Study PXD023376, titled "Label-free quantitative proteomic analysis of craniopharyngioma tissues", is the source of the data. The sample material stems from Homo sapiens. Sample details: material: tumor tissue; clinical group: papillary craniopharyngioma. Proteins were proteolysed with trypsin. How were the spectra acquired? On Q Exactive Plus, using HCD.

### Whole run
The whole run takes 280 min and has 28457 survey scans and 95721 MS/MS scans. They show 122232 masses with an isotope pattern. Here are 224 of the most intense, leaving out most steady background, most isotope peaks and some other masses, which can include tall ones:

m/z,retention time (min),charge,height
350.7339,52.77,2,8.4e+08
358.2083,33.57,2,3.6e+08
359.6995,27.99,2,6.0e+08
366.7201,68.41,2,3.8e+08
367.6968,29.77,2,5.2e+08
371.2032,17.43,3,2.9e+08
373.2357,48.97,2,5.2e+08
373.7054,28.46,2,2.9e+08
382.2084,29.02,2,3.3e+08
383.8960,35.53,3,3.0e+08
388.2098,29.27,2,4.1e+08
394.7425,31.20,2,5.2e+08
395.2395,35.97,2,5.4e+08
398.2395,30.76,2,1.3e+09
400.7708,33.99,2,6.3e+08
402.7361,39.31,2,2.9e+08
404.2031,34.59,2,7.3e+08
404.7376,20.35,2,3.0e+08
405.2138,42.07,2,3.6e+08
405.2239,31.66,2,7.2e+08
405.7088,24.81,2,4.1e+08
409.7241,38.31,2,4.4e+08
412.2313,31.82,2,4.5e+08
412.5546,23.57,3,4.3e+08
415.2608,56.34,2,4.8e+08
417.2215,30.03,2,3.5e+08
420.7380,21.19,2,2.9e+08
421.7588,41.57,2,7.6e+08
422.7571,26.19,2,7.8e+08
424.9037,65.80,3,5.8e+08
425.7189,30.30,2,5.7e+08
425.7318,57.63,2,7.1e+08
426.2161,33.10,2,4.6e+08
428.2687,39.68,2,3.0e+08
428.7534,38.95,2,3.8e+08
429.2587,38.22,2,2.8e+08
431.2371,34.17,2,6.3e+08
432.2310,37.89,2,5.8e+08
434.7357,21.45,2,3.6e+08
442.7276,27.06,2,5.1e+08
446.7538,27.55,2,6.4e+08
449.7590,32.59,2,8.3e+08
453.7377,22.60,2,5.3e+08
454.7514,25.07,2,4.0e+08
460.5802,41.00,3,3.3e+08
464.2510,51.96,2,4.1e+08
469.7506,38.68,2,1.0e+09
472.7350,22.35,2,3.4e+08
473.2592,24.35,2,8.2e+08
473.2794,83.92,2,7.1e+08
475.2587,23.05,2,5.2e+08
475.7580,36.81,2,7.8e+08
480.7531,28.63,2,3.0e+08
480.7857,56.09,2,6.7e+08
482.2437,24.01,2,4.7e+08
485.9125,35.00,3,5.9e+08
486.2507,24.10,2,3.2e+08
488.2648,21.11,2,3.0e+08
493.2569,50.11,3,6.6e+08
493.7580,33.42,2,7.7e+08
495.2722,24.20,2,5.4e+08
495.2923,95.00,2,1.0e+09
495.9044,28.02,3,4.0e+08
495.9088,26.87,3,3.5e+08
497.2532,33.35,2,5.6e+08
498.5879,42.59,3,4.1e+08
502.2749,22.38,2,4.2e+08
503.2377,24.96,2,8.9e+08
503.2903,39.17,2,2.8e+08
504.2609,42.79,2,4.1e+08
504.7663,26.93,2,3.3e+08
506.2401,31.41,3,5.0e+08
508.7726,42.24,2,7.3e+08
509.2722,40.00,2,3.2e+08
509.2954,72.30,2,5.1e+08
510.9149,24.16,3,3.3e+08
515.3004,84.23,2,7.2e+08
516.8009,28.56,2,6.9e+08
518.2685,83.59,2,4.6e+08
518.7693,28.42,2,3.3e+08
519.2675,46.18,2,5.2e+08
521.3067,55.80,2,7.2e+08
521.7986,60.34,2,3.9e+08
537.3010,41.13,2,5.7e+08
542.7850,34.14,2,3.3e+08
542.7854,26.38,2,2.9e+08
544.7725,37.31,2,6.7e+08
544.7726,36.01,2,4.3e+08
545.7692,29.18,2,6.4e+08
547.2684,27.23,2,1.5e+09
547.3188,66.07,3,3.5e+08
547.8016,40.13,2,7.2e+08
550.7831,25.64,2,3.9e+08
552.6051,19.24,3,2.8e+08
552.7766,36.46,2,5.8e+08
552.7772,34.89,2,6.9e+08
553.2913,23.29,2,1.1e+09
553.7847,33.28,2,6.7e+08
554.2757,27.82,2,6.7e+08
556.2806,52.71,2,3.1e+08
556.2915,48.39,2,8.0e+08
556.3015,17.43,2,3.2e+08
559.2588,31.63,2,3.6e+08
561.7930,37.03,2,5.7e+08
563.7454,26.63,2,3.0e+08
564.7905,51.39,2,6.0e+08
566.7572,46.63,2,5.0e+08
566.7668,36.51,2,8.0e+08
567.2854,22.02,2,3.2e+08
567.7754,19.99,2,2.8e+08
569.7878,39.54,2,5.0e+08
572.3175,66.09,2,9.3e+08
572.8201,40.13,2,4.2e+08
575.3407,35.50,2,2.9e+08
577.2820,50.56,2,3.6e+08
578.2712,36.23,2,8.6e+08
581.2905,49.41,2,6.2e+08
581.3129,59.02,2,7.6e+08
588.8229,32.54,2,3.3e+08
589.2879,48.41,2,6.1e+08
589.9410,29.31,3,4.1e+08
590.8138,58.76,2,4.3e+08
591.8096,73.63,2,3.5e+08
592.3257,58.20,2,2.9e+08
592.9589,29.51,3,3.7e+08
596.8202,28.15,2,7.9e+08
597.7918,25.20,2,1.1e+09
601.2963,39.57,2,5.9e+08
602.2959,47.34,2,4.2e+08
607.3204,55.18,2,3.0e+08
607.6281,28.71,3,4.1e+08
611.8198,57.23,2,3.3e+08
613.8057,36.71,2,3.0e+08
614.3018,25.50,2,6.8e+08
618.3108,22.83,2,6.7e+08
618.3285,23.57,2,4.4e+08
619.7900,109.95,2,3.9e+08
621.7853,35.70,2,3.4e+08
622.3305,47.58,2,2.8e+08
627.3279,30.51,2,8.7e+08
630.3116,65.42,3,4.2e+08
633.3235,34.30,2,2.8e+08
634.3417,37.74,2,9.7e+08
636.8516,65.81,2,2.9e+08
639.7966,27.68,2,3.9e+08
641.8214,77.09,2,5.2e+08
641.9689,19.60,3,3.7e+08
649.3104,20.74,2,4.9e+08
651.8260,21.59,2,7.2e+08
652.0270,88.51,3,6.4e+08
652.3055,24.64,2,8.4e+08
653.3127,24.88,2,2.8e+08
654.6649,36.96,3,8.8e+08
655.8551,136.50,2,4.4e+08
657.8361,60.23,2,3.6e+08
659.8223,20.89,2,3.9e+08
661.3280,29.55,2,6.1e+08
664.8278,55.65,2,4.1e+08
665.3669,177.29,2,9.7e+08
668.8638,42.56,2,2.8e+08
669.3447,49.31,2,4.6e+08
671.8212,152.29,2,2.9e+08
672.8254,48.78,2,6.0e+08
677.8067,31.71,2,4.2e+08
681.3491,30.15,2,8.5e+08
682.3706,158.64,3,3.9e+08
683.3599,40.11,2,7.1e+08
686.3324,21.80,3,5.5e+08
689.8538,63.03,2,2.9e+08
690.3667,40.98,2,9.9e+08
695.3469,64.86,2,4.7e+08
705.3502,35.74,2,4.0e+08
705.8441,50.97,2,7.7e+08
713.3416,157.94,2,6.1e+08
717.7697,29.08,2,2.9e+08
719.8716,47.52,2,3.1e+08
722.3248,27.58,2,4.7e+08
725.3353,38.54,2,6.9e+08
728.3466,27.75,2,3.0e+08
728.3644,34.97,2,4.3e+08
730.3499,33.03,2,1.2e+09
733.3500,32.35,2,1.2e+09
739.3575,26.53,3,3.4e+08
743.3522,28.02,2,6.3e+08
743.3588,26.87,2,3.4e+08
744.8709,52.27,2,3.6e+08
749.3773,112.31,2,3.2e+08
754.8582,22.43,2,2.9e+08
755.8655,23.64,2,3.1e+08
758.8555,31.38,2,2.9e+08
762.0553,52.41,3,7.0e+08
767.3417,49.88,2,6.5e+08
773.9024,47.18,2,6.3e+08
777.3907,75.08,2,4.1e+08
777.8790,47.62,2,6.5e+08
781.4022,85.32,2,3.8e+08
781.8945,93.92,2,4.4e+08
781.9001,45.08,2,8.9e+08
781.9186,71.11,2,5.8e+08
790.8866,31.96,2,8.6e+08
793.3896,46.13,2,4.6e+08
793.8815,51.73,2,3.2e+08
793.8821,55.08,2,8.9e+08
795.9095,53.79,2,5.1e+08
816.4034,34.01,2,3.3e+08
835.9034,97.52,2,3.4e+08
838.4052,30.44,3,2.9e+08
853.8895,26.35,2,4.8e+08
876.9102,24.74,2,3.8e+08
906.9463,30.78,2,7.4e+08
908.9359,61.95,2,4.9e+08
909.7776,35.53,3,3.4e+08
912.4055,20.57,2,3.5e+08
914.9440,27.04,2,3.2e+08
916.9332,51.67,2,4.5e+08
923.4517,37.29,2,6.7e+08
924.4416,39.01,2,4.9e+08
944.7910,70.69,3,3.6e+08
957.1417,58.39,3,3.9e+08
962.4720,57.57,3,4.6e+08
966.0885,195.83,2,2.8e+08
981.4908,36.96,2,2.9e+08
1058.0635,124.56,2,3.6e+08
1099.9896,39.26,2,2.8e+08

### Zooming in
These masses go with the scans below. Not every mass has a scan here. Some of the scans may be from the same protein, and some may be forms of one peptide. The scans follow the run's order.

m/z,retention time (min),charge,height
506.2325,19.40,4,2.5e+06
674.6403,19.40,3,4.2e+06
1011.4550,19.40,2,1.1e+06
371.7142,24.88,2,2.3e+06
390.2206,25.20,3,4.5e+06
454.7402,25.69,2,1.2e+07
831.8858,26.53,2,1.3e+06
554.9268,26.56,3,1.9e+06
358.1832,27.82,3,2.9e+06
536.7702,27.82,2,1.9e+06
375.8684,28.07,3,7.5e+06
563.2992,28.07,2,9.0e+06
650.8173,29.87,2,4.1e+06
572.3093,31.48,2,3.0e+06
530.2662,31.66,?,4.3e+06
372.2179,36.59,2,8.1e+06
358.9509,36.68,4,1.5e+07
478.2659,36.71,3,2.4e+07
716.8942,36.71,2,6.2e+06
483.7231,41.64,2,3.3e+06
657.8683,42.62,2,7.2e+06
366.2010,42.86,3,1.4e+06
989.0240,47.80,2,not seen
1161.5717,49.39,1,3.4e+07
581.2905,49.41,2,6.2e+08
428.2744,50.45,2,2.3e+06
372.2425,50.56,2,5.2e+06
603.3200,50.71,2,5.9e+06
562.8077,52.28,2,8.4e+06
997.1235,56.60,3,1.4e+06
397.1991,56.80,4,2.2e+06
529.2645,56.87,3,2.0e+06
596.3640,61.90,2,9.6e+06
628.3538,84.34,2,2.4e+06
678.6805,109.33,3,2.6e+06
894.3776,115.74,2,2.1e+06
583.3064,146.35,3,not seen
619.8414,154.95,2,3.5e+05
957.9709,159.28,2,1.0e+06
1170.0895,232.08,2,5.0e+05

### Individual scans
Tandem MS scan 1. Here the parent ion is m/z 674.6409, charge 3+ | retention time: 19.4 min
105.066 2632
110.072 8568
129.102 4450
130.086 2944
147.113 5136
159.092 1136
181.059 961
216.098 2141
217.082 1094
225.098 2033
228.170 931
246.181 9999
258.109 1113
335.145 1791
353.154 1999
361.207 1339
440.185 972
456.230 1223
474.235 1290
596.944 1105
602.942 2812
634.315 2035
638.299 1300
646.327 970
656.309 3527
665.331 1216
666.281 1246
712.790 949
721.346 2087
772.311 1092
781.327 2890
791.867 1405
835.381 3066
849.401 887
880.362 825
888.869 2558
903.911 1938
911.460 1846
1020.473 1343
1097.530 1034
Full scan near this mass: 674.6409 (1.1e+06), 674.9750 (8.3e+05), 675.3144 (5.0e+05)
Interpretation: SQHSSSSSHWHQEGVDVK
Match confidence: probable, 90%
Protein: Endoplasmic reticulum aminopeptidase 1 (ERAP1, Q9NZ08)
Interpreted peaks: 110.072 is imm(H), 129.102 is y1-H2O, 130.086 is y1-NH3, 147.113 is y1, 159.092 is imm(W), 216.098 is b2, 225.098 is int(HS), 228.170 is y2-H2O, 246.181 is y2, 258.109 is int(QE), 335.145 is b3-H2O, 353.154 is b3, 361.207 is y3, 440.185 is b4, 456.230 is y8^2, 602.942 is y16^3, 791.867 is y14^2, 835.381 is y15^2, 880.362 is b16-NH3^2, 888.869 is b16^2, 903.911 is y16^2, 911.460 is y8, 1097.530 is y9

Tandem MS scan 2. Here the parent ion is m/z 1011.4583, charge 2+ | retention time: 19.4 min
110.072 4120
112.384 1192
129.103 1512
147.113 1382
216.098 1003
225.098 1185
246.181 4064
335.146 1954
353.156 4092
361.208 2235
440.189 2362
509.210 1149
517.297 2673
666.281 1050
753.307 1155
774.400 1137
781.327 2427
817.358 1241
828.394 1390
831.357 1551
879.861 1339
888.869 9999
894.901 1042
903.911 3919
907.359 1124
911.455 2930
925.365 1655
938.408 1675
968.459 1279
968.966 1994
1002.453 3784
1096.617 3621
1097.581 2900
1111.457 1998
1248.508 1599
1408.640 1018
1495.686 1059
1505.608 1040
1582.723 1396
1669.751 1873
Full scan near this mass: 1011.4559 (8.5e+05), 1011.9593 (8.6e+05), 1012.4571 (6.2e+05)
Same neutral mass as scan 1, in a different charge state and at about the same time. The peaks in common include scan 1's b3, b4, b16^2, y1, y2, y3, y8 and y16^2.
Interpretation: SQHSSSSSHWHQEGVDVK
Match confidence: secure, 99%
Protein: Endoplasmic reticulum aminopeptidase 1 (ERAP1, Q9NZ08)
Interpreted peaks: 110.072 is imm(H), 129.103 is y1-H2O, 147.113 is y1, 216.098 is b2, 225.098 is int(HS), 246.181 is y2, 335.146 is b3-H2O, 353.156 is b3, 361.208 is y3, 440.189 is b4, 509.210 is b5-H2O, 517.297 is y5, 753.307 is b13^2, 774.400 is y7, 831.357 is b15^2, 879.861 is b16-H2O^2, 888.869 is b16^2, 894.901 is y16-H2O^2, 903.911 is y16^2, 907.359 is b9-H2O, 911.455 is y8, 925.365 is b9, 938.408 is b17^2, 1002.453 is p-H2O^2, 1111.457 is b10, 1248.508 is b11, 1495.686 is y13, 1505.608 is b13, 1582.723 is y14, 1669.751 is y15

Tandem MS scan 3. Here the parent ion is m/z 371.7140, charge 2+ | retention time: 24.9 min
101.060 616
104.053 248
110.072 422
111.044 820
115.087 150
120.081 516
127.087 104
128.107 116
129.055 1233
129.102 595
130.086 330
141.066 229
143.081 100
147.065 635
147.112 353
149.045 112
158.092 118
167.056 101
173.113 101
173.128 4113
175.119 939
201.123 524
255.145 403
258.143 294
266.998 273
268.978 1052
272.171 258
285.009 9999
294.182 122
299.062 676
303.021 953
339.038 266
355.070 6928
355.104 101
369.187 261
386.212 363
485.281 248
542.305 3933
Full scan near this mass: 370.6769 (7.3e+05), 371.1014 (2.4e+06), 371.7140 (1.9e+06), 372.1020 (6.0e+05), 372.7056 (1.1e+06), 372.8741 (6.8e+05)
Interpretation: TVVGNPR
Match confidence: probable, 90%
Also possible: TVGVNPR - outside chance, 5%
Protein: Transmembrane 9 superfamily member 1 (TM9SF1, O15321)
Interpreted peaks under the best match: 158.092 is y1-NH3, 173.128 is a2, 175.119 is y1, 201.123 is b2, 255.145 is y2-NH3, 272.171 is y2, 369.187 is y3-NH3, 386.212 is y3, 542.305 is y5

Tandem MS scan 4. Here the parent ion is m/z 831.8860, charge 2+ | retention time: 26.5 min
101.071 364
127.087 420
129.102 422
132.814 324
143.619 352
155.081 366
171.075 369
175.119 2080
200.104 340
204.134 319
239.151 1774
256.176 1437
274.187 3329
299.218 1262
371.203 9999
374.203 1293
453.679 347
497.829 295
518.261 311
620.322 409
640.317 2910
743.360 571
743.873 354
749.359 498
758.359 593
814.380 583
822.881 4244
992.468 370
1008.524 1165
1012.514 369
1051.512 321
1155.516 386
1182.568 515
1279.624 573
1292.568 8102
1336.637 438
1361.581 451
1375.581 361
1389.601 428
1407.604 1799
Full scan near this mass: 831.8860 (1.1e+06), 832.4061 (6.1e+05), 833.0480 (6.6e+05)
Interpretation: VRN(+0.98)HYNEEMSNLR
Match confidence: secure, 99%
Protein: Desmoplakin (DSP, P15924)
Interpreted peaks: 175.119 is y1, 239.151 is b2-NH3, 256.176 is b2, 371.203 is b3, 620.322 is y5, 749.359 is y6, 822.881 is p-H2O^2, 1155.516 is y9, 1292.568 is y10, 1375.581 is b11, 1389.601 is y11-H2O, 1407.604 is y11

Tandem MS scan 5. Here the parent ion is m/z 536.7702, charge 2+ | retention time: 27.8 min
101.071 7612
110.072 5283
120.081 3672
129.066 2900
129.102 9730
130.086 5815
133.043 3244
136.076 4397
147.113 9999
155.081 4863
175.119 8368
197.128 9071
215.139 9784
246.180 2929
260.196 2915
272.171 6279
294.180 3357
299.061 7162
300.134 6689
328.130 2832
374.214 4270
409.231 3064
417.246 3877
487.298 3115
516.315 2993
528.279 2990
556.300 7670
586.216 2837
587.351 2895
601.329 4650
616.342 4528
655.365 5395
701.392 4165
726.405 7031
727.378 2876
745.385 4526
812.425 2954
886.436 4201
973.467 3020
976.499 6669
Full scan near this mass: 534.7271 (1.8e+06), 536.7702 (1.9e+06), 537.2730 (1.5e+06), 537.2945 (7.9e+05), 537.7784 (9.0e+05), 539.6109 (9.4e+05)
Interpretation: VSC(+57.02)AVFHPR
Match confidence: secure, 99%
Protein: Coatomer subunit alpha (COPA, P53621)
Interpreted peaks: 110.072 is imm(H), 120.081 is imm(F), 133.043 is imm(C(cam)), 175.119 is y1, 272.171 is y2, 409.231 is y3, 556.300 is y4, 655.365 is y5, 726.405 is y6, 886.436 is y7, 973.467 is y8

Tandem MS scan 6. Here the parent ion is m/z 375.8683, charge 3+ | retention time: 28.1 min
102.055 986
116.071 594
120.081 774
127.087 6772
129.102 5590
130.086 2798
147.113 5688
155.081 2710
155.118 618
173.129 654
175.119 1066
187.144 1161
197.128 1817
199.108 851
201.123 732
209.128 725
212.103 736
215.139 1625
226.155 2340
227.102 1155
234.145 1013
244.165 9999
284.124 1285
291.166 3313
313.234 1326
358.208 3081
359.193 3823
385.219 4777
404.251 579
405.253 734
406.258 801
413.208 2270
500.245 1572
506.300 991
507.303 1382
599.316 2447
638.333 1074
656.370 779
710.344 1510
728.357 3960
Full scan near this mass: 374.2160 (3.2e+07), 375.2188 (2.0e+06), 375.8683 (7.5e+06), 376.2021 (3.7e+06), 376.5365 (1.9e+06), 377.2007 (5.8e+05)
Interpretation: GPEVDIRDPK
Match confidence: secure, 98%
Protein: Neuroblast differentiation-associated protein AHNAK (AHNAK, Q09666)
Interpreted peaks: 102.055 is imm(E), 127.087 is a2, 129.102 is y1-H2O, 130.086 is y1-NH3, 147.113 is y1, 155.081 is b2, 226.155 is y2-H2O, 244.165 is y2, 284.124 is b3, 359.193 is y3, 385.219 is int(DIR), 500.245 is int(DIRD)

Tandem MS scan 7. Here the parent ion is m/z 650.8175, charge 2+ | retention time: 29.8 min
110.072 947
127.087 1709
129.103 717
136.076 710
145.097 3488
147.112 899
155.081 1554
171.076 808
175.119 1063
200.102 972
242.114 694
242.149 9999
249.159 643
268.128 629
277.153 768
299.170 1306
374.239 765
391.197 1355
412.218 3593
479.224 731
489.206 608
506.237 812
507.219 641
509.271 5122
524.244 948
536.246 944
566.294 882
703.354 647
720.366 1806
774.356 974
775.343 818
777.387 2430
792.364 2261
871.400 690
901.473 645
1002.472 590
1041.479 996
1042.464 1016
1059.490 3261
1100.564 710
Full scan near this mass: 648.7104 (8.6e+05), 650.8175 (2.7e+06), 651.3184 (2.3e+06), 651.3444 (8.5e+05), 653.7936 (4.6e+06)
Interpretation: ATAPAPGALC(+57.02)SER
Match confidence: probable, 90%
Protein: Putative PWWP domain-containing DNA repair factor 4 (PWWP4, A0A494C071)
Interpreted peaks: 145.097 is a2, 155.081 is b2-H2O, 175.119 is y1, 242.149 is int(GAL), 391.197 is y3, 412.218 is b5, 509.271 is b6, 566.294 is b7, 774.356 is y7-H2O, 775.343 is y7-NH3, 792.364 is y7

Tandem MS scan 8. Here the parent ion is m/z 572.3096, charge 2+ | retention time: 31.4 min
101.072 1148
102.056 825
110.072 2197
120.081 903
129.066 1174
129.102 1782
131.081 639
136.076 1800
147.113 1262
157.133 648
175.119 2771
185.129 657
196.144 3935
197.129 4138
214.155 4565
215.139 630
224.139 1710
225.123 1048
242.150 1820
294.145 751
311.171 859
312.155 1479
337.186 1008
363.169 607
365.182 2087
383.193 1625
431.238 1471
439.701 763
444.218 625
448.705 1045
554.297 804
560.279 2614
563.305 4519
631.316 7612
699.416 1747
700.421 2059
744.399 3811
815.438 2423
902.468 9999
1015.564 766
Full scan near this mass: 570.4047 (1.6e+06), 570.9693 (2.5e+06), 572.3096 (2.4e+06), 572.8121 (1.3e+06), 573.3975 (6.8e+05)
Interpretation: QLSALAEQQR
Match confidence: secure, 99%
Protein: Envoplakin (EVPL, Q92817) (or a close relative)
Interpreted peaks: 101.072 is a1, 102.056 is imm(E), 157.133 is int(AL-CO), 175.119 is y1, 185.129 is int(AL), 214.155 is a2, 224.139 is b2-H2O, 225.123 is b2-NH3, 242.150 is b2, 311.171 is b3-H2O, 312.155 is b3-NH3, 383.193 is b4-NH3, 431.238 is y3, 560.279 is y4, 563.305 is p-H2O^2, 631.316 is y5, 744.399 is y6, 815.438 is y7, 902.468 is y8

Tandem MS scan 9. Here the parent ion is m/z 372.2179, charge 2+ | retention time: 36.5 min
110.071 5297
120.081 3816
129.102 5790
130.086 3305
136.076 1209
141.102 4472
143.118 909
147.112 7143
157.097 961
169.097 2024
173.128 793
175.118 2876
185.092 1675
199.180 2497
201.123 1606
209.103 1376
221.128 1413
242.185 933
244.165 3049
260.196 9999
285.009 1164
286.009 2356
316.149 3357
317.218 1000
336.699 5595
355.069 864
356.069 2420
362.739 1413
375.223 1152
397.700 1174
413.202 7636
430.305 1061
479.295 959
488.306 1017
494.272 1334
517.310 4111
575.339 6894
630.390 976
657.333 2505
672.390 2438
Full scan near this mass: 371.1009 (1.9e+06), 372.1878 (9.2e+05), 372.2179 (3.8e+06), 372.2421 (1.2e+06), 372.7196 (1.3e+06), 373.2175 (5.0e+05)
Interpretation: APSLDIK
Match confidence: secure, 99%
Protein: Neuroblast differentiation-associated protein AHNAK (AHNAK, Q09666)
Interpreted peaks: 129.102 is y1-H2O, 130.086 is y1-NH3, 141.102 is a2, 147.112 is y1, 169.097 is b2, 242.185 is y2-H2O, 260.196 is y2, 316.149 is int(SLD), 336.699 is y6^2, 375.223 is y3, 413.202 is int(PSLD), 488.306 is y4, 575.339 is y5, 672.390 is y6

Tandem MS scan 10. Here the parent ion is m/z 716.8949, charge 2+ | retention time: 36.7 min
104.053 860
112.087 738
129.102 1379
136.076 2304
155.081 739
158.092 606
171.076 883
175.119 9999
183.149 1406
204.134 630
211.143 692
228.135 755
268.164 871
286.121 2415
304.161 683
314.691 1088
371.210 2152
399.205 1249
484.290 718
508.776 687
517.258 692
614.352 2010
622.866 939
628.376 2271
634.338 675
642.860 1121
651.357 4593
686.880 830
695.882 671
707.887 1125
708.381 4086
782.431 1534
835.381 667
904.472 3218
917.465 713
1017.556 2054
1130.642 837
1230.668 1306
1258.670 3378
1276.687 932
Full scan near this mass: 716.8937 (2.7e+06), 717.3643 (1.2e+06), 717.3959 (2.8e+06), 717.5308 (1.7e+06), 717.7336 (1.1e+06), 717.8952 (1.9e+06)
Interpretation: MGPLINRPHLER
Match confidence: secure, 99%
Protein: 4-trimethylaminobutyraldehyde dehydrogenase (ALDH9A1, P49189)
Interpreted peaks: 104.053 is imm(M), 112.087 is imm(R-NH3), 155.081 is int(GP), 158.092 is y1-NH3, 175.119 is y1, 183.149 is int(PL-CO), 211.143 is int(PL), 228.135 is int(IN), 268.164 is int(GPL), 286.121 is b3, 304.161 is y2, 371.210 is a4, 399.205 is b4, 508.776 is b9^2, 614.352 is y10-NH3^2, 622.866 is y10^2, 642.860 is y11-NH3^2, 651.357 is y5, 707.887 is p-H2O^2, 708.381 is p-NH3^2, 782.431 is b7, 904.472 is y7-NH3, 1017.556 is y8-NH3, 1130.642 is y9-NH3, 1230.668 is a11, 1258.670 is b11

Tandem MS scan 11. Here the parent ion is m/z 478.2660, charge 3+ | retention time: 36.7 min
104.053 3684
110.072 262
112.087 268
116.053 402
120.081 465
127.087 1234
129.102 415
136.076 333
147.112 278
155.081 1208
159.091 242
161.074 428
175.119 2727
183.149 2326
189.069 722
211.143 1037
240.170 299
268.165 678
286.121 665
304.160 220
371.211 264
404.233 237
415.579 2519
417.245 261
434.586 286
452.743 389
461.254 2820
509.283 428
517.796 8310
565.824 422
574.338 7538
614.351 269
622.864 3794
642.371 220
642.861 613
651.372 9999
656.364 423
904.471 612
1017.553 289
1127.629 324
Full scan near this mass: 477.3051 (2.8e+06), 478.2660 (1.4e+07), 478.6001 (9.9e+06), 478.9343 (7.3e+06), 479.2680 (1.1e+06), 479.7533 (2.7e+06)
Same neutral mass as scan 10, in a different charge state and at about the same time. Recurring here: that scan's b3, y1, y2 and y10^2.
Interpretation: MGPLINRPHLER
Match confidence: secure, 99%
Protein: 4-trimethylaminobutyraldehyde dehydrogenase (ALDH9A1, P49189)
Interpreted peaks: 104.053 is imm(M), 110.072 is imm(H), 112.087 is imm(R-NH3), 127.087 is int(GP-CO), 155.081 is int(GP), 161.074 is a2, 175.119 is y1, 183.149 is int(PL-CO), 189.069 is b2, 211.143 is int(PL), 268.165 is int(GPL), 286.121 is b3, 304.160 is y2, 404.233 is y6^2, 415.579 is y10^3, 417.245 is y3, 434.586 is y11^3, 452.743 is y7-NH3^2, 461.254 is y7^2, 509.283 is y8-NH3^2, 517.796 is y8^2, 565.824 is y9-NH3^2, 574.338 is y9^2, 614.351 is y10-NH3^2, 622.864 is y10^2, 642.371 is y11-H2O^2, 642.861 is y11-NH3^2, 651.372 is y11^2, 904.471 is y7-NH3, 1017.553 is y8-NH3

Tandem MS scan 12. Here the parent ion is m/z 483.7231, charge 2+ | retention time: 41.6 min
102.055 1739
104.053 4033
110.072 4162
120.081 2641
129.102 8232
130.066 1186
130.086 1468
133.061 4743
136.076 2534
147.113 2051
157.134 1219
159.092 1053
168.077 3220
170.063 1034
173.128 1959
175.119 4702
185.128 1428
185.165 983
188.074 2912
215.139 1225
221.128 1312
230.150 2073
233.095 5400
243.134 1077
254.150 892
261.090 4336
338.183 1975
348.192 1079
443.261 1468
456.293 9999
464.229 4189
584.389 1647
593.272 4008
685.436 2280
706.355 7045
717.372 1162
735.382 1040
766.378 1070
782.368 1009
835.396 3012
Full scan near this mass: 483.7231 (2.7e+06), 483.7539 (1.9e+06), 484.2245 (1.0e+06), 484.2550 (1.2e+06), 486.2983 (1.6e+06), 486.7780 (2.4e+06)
Interpretation: MELEAMSR
Match confidence: secure, 99%
Protein: Dolichyl-diphosphooligosaccharide--protein glycosyltransferase subunit TMEM258 (TMEM258, P61165)
Interpreted peaks: 102.055 is imm(E), 104.053 is imm(M), 175.119 is y1, 233.095 is a2, 261.090 is b2, 464.229 is y4, 593.272 is y5, 706.355 is y6, 835.396 is y7

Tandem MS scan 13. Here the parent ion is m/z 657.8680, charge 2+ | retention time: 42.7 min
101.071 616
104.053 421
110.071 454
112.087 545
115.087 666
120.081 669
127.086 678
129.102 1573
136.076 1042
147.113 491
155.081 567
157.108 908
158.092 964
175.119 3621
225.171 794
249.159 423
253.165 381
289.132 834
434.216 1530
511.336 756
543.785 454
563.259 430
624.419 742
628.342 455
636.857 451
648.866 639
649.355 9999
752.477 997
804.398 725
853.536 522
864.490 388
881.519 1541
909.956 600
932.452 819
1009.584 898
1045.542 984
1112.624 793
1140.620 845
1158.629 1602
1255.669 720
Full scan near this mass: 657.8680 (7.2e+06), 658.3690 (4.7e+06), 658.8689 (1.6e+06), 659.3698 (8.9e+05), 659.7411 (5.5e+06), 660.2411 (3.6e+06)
Interpretation: RLLQLQEQMR
Match confidence: secure, 99%
Protein: Desmoplakin (DSP, P15924)
Interpreted peaks: 101.071 is imm(Q), 104.053 is imm(M), 112.087 is imm(R-NH3), 157.108 is y1-H2O, 158.092 is y1-NH3, 175.119 is y1, 253.165 is b2-NH3, 289.132 is y2-NH3, 434.216 is y3, 511.336 is b4, 563.259 is y4, 624.419 is b5, 648.866 is p-H2O^2, 649.355 is p-NH3^2, 752.477 is b6, 804.398 is y6, 864.490 is b7-NH3, 881.519 is b7, 932.452 is y7, 1009.584 is b8, 1045.542 is y8, 1112.624 is a9, 1140.620 is b9, 1158.629 is y9

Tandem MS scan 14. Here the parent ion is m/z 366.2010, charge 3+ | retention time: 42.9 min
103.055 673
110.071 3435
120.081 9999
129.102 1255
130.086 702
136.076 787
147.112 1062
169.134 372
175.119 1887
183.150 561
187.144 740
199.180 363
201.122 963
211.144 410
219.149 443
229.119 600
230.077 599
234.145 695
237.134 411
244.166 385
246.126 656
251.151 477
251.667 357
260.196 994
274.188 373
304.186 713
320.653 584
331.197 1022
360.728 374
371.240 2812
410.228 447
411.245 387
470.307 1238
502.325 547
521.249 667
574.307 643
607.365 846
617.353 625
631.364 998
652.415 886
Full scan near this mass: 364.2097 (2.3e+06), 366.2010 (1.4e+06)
Interpretation: FNDIHVPVR
Match confidence: secure, 99%
Protein: Sister chromatid cohesion protein PDS5 homolog A (PDS5A, Q29RF7)
Interpreted peaks: 110.071 is imm(H), 120.081 is imm(F), 175.119 is y1, 201.122 is int(DI-CO), 229.119 is int(DI), 230.077 is int(ND), 237.134 is int(HV), 251.151 is int(IH), 274.188 is y2, 304.186 is y5^2, 360.728 is y6^2, 371.240 is y3, 470.307 is y4, 607.365 is y5

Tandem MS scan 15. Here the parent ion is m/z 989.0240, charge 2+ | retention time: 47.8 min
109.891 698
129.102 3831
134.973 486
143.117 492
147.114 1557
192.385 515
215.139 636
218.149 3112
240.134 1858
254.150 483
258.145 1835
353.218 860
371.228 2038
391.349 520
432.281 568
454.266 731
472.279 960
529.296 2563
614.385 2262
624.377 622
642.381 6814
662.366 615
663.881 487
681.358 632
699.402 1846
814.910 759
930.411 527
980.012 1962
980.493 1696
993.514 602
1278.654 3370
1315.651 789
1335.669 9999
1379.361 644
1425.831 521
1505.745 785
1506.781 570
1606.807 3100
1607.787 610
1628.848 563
Interpretation: KEITGIGPSTTTETETIAK
Match confidence: secure, 99%
Protein: Vacuolar protein sorting-associated protein 26A (VPS26A, O75436)
Interpreted peaks: 129.102 is y1-H2O, 147.114 is y1, 215.139 is int(IT), 218.149 is y2, 240.134 is b2-H2O, 258.145 is b2, 353.218 is b3-H2O, 371.228 is b3, 432.281 is y4, 454.266 is b4-H2O, 472.279 is b4, 529.296 is b5, 614.385 is a6, 624.377 is b6-H2O, 642.381 is b6, 662.366 is y6, 699.402 is b7, 814.910 is b16-H2O^2, 980.012 is p-H2O^2, 980.493 is p-NH3^2, 993.514 is y9, 1278.654 is y12, 1315.651 is b13, 1335.669 is y13, 1505.745 is y15, 1606.807 is y16

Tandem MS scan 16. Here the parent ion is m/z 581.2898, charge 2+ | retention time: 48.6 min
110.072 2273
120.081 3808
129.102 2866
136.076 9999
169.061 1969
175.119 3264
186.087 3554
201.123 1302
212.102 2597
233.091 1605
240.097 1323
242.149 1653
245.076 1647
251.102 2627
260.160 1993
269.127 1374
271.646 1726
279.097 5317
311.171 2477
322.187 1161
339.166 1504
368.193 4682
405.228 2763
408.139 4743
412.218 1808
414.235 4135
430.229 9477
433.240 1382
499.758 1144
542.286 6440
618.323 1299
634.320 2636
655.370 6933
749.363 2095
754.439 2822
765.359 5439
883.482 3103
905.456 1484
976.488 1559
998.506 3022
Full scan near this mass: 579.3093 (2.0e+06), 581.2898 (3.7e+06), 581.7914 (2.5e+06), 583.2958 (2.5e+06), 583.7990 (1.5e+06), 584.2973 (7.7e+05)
Interpretation: YDEVLHMVR
Match confidence: secure, 99%
Protein: Coatomer subunit alpha (COPA, P53621)
Interpreted peaks: 110.072 is imm(H), 136.076 is imm(Y), 175.119 is y1, 245.076 is int(DE), 251.102 is a2, 271.646 is y4^2, 279.097 is b2, 405.228 is y3, 408.139 is b3, 433.240 is y7-H2O^2, 499.758 is y8^2, 542.286 is y4, 655.370 is y5, 754.439 is y6, 883.482 is y7, 998.506 is y8

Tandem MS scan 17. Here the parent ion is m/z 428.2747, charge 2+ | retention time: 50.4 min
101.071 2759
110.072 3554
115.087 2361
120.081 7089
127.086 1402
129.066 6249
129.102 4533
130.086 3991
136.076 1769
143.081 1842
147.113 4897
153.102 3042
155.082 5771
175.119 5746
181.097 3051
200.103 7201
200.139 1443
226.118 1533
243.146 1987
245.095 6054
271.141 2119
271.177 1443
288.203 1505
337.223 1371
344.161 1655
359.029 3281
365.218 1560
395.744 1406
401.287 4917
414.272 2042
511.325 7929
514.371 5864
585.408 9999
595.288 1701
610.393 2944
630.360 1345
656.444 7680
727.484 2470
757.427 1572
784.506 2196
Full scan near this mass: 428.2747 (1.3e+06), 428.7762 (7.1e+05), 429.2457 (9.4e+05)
Interpretation: AGAAAILIR
Match confidence: secure, 99%
Protein: Iron-sulfur cluster assembly factor IBA57, mitochondrial (IBA57, Q5T440)
Interpreted peaks: 101.071 is a2, 115.087 is int(AA-CO), 129.066 is b2, 143.081 is int(AA), 175.119 is y1, 200.103 is b3, 243.146 is a4, 271.141 is b4, 271.177 is y2-NH3, 288.203 is y2, 401.287 is y3, 514.371 is y4, 585.408 is y5, 656.444 is y6, 727.484 is y7, 784.506 is y8

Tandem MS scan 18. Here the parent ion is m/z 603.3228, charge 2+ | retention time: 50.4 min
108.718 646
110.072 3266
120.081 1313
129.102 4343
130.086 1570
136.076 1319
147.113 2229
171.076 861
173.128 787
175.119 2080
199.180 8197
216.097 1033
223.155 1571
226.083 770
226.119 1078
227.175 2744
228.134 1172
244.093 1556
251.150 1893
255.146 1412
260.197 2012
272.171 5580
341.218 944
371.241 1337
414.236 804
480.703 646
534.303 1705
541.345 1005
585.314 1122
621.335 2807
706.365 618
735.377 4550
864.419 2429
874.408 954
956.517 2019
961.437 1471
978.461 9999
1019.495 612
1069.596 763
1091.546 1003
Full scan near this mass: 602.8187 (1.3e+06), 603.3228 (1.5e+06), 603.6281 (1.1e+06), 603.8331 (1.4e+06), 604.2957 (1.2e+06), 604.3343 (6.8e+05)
Interpretation: unknown

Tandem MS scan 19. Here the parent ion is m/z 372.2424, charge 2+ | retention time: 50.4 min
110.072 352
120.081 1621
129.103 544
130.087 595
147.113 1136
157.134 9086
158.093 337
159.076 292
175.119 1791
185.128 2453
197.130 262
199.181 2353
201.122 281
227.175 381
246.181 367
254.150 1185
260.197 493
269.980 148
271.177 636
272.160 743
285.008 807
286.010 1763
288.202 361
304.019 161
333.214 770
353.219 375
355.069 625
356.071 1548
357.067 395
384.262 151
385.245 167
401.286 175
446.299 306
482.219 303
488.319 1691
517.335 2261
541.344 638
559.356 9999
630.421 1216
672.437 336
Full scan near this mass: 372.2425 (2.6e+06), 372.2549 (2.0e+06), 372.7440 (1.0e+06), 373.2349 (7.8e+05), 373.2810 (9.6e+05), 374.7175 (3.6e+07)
Interpretation: AIASLLR
Match confidence: probable, 85%
Protein: Solute carrier family 67 member A1 (SLC67A1, Q96BI1) (or a close relative)
Interpreted peaks: 157.134 is a2, 158.093 is y1-NH3, 159.076 is int(AS), 175.119 is y1, 185.128 is b2, 199.181 is int(LL-CO), 201.122 is int(SL), 227.175 is int(LL), 254.150 is int(IAS-H2O), 271.177 is y2-NH3, 272.160 is int(IAS), 288.202 is y2, 384.262 is y3-NH3, 385.245 is int(IASL), 401.286 is y3, 488.319 is y4, 541.344 is y5-H2O, 559.356 is y5, 672.437 is y6

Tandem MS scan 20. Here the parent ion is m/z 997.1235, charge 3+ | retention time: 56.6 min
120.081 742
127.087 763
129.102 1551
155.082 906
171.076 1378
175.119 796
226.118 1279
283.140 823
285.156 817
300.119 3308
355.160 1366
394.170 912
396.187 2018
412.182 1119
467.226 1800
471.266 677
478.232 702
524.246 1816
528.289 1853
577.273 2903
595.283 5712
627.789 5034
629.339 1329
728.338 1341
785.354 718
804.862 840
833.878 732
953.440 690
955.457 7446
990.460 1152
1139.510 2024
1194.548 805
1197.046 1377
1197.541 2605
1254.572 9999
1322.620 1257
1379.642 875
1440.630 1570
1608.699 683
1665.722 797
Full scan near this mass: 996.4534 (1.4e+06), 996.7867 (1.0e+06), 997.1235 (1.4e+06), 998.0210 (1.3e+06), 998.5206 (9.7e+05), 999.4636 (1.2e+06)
Interpretation: AAPRC(+57.02)RLAHSSC(+57.02)SPGGDPTAGAAWAC(+57.02)FR via the M+2 peak
Match confidence: uncertain, 45%
Also possible: EAAGSASRSGFGGSGGGRGGASGPGSGSGGPGGPAGR via the M+1 peak - outside chance, 10%
Protein: Iron-sulfur cluster assembly factor IBA57, mitochondrial (IBA57, Q5T440), if the peptide is right
Interpreted peaks under the best match: 120.081 is imm(F), 175.119 is y1, 595.283 is y11-H2O^2, 804.862 is b15^2, 990.460 is p-H2O^3, 1322.620 is y12, 1379.642 is y13

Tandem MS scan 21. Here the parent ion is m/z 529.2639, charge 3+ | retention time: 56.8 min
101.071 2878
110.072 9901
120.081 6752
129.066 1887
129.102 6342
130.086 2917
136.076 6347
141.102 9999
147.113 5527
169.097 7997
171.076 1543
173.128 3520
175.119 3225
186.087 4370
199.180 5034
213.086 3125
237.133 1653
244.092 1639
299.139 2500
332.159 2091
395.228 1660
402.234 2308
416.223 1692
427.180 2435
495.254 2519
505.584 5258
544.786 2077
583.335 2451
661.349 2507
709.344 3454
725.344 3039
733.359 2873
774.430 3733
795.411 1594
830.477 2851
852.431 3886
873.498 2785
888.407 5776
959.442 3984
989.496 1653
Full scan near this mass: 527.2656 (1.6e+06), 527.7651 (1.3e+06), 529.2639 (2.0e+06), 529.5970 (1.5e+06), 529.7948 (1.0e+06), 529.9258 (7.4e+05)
Interpretation: APDVDVHGPDWHLK
Match confidence: secure, 99%
Protein: Neuroblast differentiation-associated protein AHNAK (AHNAK, Q09666)
Interpreted peaks: 110.072 is imm(H), 129.102 is y1-H2O, 130.086 is y1-NH3, 141.102 is a2, 147.113 is y1, 169.097 is b2, 213.086 is int(PD), 237.133 is int(VH), 427.180 is int(PDVD), 495.254 is y8^2, 505.584 is y13^3, 544.786 is y9^2, 583.335 is y4, 709.344 is y12^2, 795.411 is y6, 852.431 is y7, 989.496 is y8

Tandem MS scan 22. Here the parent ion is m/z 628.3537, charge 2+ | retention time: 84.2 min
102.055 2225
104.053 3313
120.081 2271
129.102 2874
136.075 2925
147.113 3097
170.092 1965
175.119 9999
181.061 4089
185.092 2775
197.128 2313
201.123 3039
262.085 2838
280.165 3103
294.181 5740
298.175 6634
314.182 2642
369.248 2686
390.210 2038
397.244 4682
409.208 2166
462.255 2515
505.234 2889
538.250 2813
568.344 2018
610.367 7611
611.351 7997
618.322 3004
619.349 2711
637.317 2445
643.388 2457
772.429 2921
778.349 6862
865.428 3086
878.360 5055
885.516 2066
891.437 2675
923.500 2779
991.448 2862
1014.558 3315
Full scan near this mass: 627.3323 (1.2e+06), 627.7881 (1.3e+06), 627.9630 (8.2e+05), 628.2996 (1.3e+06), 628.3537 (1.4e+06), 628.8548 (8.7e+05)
Interpretation: QLELEVQQLR
Match confidence: secure, 99%
Protein: Envoplakin (EVPL, Q92817)
Interpreted peaks: 102.055 is imm(E), 175.119 is y1, 619.349 is p-H2O^2, 643.388 is y5, 772.429 is y6, 885.516 is y7, 1014.558 is y8
Likely co-fragmented peptide: NM(+15.99)QDLVEDFK [z=2] - 147.113 is y1, 262.085 is b2, 294.181 is y2, 409.208 is y3, 538.250 is y4, 637.317 is y5, 865.428 is y7

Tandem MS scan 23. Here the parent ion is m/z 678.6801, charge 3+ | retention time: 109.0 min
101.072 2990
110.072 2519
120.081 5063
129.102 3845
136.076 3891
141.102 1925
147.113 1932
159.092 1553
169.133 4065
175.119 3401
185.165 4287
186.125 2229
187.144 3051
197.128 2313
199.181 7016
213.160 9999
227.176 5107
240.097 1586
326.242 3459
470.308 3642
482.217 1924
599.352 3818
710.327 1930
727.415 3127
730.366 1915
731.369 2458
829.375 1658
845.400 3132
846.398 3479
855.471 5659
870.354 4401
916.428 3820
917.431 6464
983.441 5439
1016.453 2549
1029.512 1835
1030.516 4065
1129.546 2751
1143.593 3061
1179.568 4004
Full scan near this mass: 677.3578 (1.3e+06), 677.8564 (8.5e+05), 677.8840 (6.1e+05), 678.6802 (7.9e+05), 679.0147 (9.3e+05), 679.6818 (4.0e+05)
Interpretation: RTVIEQQPVLC(+57.02)EVFC(+57.02)R
Match confidence: secure, 99%
Protein: Glutathione hydrolase 1 proenzyme (GGT1, P19440) (or a close relative)
Interpreted peaks: 101.072 is imm(Q), 120.081 is imm(F), 175.119 is y1, 470.308 is b4, 482.217 is y3, 599.352 is b5, 710.327 is y5, 727.415 is b6, 855.471 is b7, 870.354 is y6, 983.441 is y7, 1179.568 is y9

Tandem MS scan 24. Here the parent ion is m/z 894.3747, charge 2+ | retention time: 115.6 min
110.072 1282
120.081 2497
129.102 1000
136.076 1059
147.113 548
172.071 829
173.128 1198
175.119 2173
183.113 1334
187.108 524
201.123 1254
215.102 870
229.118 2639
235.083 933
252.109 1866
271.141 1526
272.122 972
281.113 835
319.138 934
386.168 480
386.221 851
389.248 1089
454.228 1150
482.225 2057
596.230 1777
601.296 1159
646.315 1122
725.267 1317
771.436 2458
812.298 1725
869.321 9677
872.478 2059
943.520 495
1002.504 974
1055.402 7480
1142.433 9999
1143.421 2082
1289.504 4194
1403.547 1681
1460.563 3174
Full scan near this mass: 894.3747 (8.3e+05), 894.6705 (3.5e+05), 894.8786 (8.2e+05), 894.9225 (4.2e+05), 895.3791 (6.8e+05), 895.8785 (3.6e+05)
Interpretation: LDVGNFSWGSEC(+57.02)C(+57.02)TR
Match confidence: secure, 99%
Protein: Small ribosomal subunit protein eS8 (RPS8, P62241)
Interpreted peaks: 120.081 is imm(F), 172.071 is int(GN), 175.119 is y1, 187.108 is int(DV-CO), 201.123 is a2, 215.102 is int(DV), 229.118 is b2, 271.141 is int(VGN), 272.122 is int(DVG), 319.138 is int(GNF), 386.168 is int(DVGN), 482.225 is b5-NH3, 596.230 is y4, 646.315 is b6, 725.267 is y5, 812.298 is y6, 869.321 is y7, 1055.402 is y8, 1142.433 is y9, 1289.504 is y10, 1403.547 is y11, 1460.563 is y12

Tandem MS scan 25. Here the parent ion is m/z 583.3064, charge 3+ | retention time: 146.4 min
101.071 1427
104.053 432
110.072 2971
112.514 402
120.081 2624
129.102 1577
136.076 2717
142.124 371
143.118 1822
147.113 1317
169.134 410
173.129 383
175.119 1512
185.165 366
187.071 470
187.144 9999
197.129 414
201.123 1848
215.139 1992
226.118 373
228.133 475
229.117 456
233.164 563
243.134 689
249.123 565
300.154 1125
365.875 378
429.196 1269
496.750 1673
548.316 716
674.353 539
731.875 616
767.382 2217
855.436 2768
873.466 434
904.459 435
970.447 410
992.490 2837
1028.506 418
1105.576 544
Interpretation: TIADLELHYQEFIR
Match confidence: secure, 99%
Protein: Desmoplakin (DSP, P15924)
Interpreted peaks: 101.071 is imm(Q), 110.072 is imm(H), 120.081 is imm(F), 136.076 is imm(Y), 175.119 is y1, 187.071 is int(AD), 187.144 is a2, 197.129 is b2-H2O, 201.123 is int(DL-CO), 215.139 is b2, 229.117 is int(DL), 243.134 is int(LE), 300.154 is int(IAD), 429.196 is int(ADLE), 496.750 is y7^2, 674.353 is y10^2, 731.875 is y11^2, 767.382 is y12^2, 855.436 is y6, 992.490 is y7, 1105.576 is y8

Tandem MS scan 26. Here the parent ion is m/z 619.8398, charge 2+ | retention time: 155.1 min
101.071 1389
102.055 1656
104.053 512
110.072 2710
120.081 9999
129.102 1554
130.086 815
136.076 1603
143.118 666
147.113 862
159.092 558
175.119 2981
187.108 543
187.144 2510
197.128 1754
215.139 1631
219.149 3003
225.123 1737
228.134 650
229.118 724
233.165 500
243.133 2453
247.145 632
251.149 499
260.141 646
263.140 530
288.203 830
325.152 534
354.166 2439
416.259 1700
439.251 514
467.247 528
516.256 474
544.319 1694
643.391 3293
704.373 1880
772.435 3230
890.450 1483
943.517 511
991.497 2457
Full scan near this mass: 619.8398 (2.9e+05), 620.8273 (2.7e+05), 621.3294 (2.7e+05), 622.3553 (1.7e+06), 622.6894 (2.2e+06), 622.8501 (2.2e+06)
Against scan 22, this peptide measures about 17.03 Da lighter. Recurring here: that scan's y1, y5 and y6.
Interpretation: (-17.03)-QLELEVQQLR
Match confidence: secure, 99%
Protein: Envoplakin (EVPL, Q92817)
Interpreted peaks: 101.071 is imm(Q), 102.055 is imm(E), 175.119 is y1, 197.128 is a2, 225.123 is b2, 288.203 is y2, 354.166 is b3, 416.259 is y3, 467.247 is b4, 544.319 is y4, 643.391 is y5, 772.435 is y6

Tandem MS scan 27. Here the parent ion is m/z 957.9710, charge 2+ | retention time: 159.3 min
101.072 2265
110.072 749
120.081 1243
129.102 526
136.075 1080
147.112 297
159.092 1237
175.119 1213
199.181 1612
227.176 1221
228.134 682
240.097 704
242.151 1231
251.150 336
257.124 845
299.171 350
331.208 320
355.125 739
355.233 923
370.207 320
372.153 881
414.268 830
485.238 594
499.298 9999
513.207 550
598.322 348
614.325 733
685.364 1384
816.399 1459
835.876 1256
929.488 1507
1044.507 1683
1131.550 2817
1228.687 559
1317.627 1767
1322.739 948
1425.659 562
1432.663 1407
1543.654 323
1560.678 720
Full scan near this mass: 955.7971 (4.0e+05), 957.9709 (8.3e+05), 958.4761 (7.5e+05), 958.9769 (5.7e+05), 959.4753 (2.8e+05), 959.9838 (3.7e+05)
Interpretation: ILQQDWSDLMADPAGVR
Match confidence: secure, 99%
Protein: Envoplakin (EVPL, Q92817) (or a close relative)
Interpreted peaks: 101.072 is imm(Q), 159.092 is imm(W), 175.119 is y1, 199.181 is a2, 227.176 is b2, 228.134 is int(AGV), 242.151 is int(LQ), 257.124 is int(QQ), 331.208 is y3, 355.233 is b3, 370.207 is int(LQQ), 372.153 is int(QQD), 485.238 is int(LQQD), 499.298 is y5, 598.322 is b5, 614.325 is y6, 685.364 is y7, 816.399 is y8, 835.876 is y15-H2O^2, 929.488 is y9, 1044.507 is y10, 1131.550 is y11, 1317.627 is y12, 1432.663 is y13

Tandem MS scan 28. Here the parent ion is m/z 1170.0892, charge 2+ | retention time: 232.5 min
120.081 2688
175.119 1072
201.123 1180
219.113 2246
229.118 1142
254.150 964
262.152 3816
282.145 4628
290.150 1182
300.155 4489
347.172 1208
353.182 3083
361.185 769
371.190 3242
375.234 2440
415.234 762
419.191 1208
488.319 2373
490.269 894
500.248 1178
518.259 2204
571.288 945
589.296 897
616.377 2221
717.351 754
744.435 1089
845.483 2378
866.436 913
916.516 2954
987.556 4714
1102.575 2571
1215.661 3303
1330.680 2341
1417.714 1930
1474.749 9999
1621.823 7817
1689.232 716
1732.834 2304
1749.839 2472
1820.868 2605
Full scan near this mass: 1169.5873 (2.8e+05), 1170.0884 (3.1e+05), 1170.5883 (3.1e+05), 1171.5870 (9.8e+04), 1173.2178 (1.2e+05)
Interpretation: no peptide assigned

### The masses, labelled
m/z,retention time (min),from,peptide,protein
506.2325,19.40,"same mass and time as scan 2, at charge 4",SQHSSSSSHWHQEGVDVK,ERAP1
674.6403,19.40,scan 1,SQHSSSSSHWHQEGVDVK,ERAP1
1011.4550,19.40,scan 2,SQHSSSSSHWHQEGVDVK,ERAP1
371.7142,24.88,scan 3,TVVGNPR,TM9SF1
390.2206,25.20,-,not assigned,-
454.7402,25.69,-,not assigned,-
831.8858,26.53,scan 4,VRN(+0.98)HYNEEMSNLR,DSP
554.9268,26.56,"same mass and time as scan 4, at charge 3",VRN(+0.98)HYNEEMSNLR,DSP
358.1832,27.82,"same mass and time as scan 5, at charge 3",VSC(+57.02)AVFHPR,COPA
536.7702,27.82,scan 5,VSC(+57.02)AVFHPR,COPA
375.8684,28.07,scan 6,GPEVDIRDPK,AHNAK
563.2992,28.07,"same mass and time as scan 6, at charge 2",GPEVDIRDPK,AHNAK
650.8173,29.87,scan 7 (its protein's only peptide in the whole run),ATAPAPGALC(+57.02)SER,PWWP4 (rests on one peptide)
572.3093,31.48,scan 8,QLSALAEQQR,EVPL (or a close relative)
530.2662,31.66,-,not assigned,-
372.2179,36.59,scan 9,APSLDIK,AHNAK
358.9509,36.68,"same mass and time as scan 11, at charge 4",MGPLINRPHLER,ALDH9A1
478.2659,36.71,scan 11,MGPLINRPHLER,ALDH9A1
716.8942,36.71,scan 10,MGPLINRPHLER,ALDH9A1
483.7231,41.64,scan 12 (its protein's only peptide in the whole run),MELEAMSR,TMEM258 (rests on one peptide)
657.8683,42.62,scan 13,RLLQLQEQMR,DSP
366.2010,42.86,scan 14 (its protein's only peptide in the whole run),FNDIHVPVR,PDS5A (rests on one peptide)
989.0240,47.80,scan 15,KEITGIGPSTTTETETIAK,VPS26A
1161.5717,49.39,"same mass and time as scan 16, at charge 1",YDEVLHMVR,COPA
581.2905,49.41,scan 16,YDEVLHMVR,COPA
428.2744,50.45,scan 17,AGAAAILIR,IBA57
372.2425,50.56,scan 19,AIASLLR,SLC67A1 (or a close relative)
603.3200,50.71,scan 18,not assigned,-
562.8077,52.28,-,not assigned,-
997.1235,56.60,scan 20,AAPRC(+57.02)RLAHSSC(+57.02)SPGGDPTAGAAWAC(+57.02)FR via the M+2 peak (only a guess),"IBA57, if the peptide is right"
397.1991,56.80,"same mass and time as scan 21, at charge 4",APDVDVHGPDWHLK,AHNAK
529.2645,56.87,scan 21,APDVDVHGPDWHLK,AHNAK
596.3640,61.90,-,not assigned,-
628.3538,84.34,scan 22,QLELEVQQLR,EVPL
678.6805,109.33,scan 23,RTVIEQQPVLC(+57.02)EVFC(+57.02)R,GGT1 (or a close relative)
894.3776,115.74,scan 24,LDVGNFSWGSEC(+57.02)C(+57.02)TR,RPS8
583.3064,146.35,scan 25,TIADLELHYQEFIR,DSP
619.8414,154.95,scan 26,(-17.03)-QLELEVQQLR,EVPL
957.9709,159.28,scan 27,ILQQDWSDLMADPAGVR,EVPL (or a close relative)
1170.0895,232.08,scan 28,not assigned,-

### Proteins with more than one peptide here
- Scans 4, 13 and 25: 3 peptides of Desmoplakin (DSP, P15924). These scans cover residues 141-150, 579-592 and 1195-1207 of its 2871 residues.
- Scans 5 and 16: 2 peptides of Coatomer subunit alpha (COPA, P53621). These scans cover residues 252-260 and 608-616 of its 1224 residues.
- Scans 6, 9 and 21: 3 peptides of Neuroblast differentiation-associated protein AHNAK (AHNAK, Q09666). These scans cover residues 735-748, 3324-3330 and 4624-4633 of its 5890 residues.
- Scans 8, 22, 26 and 27: 3 peptides of Envoplakin (EVPL, Q92817). These scans cover residues 238-247, 249-265 and 1404-1413 of its 2033 residues. 2 of the peptides could also come from a close relative.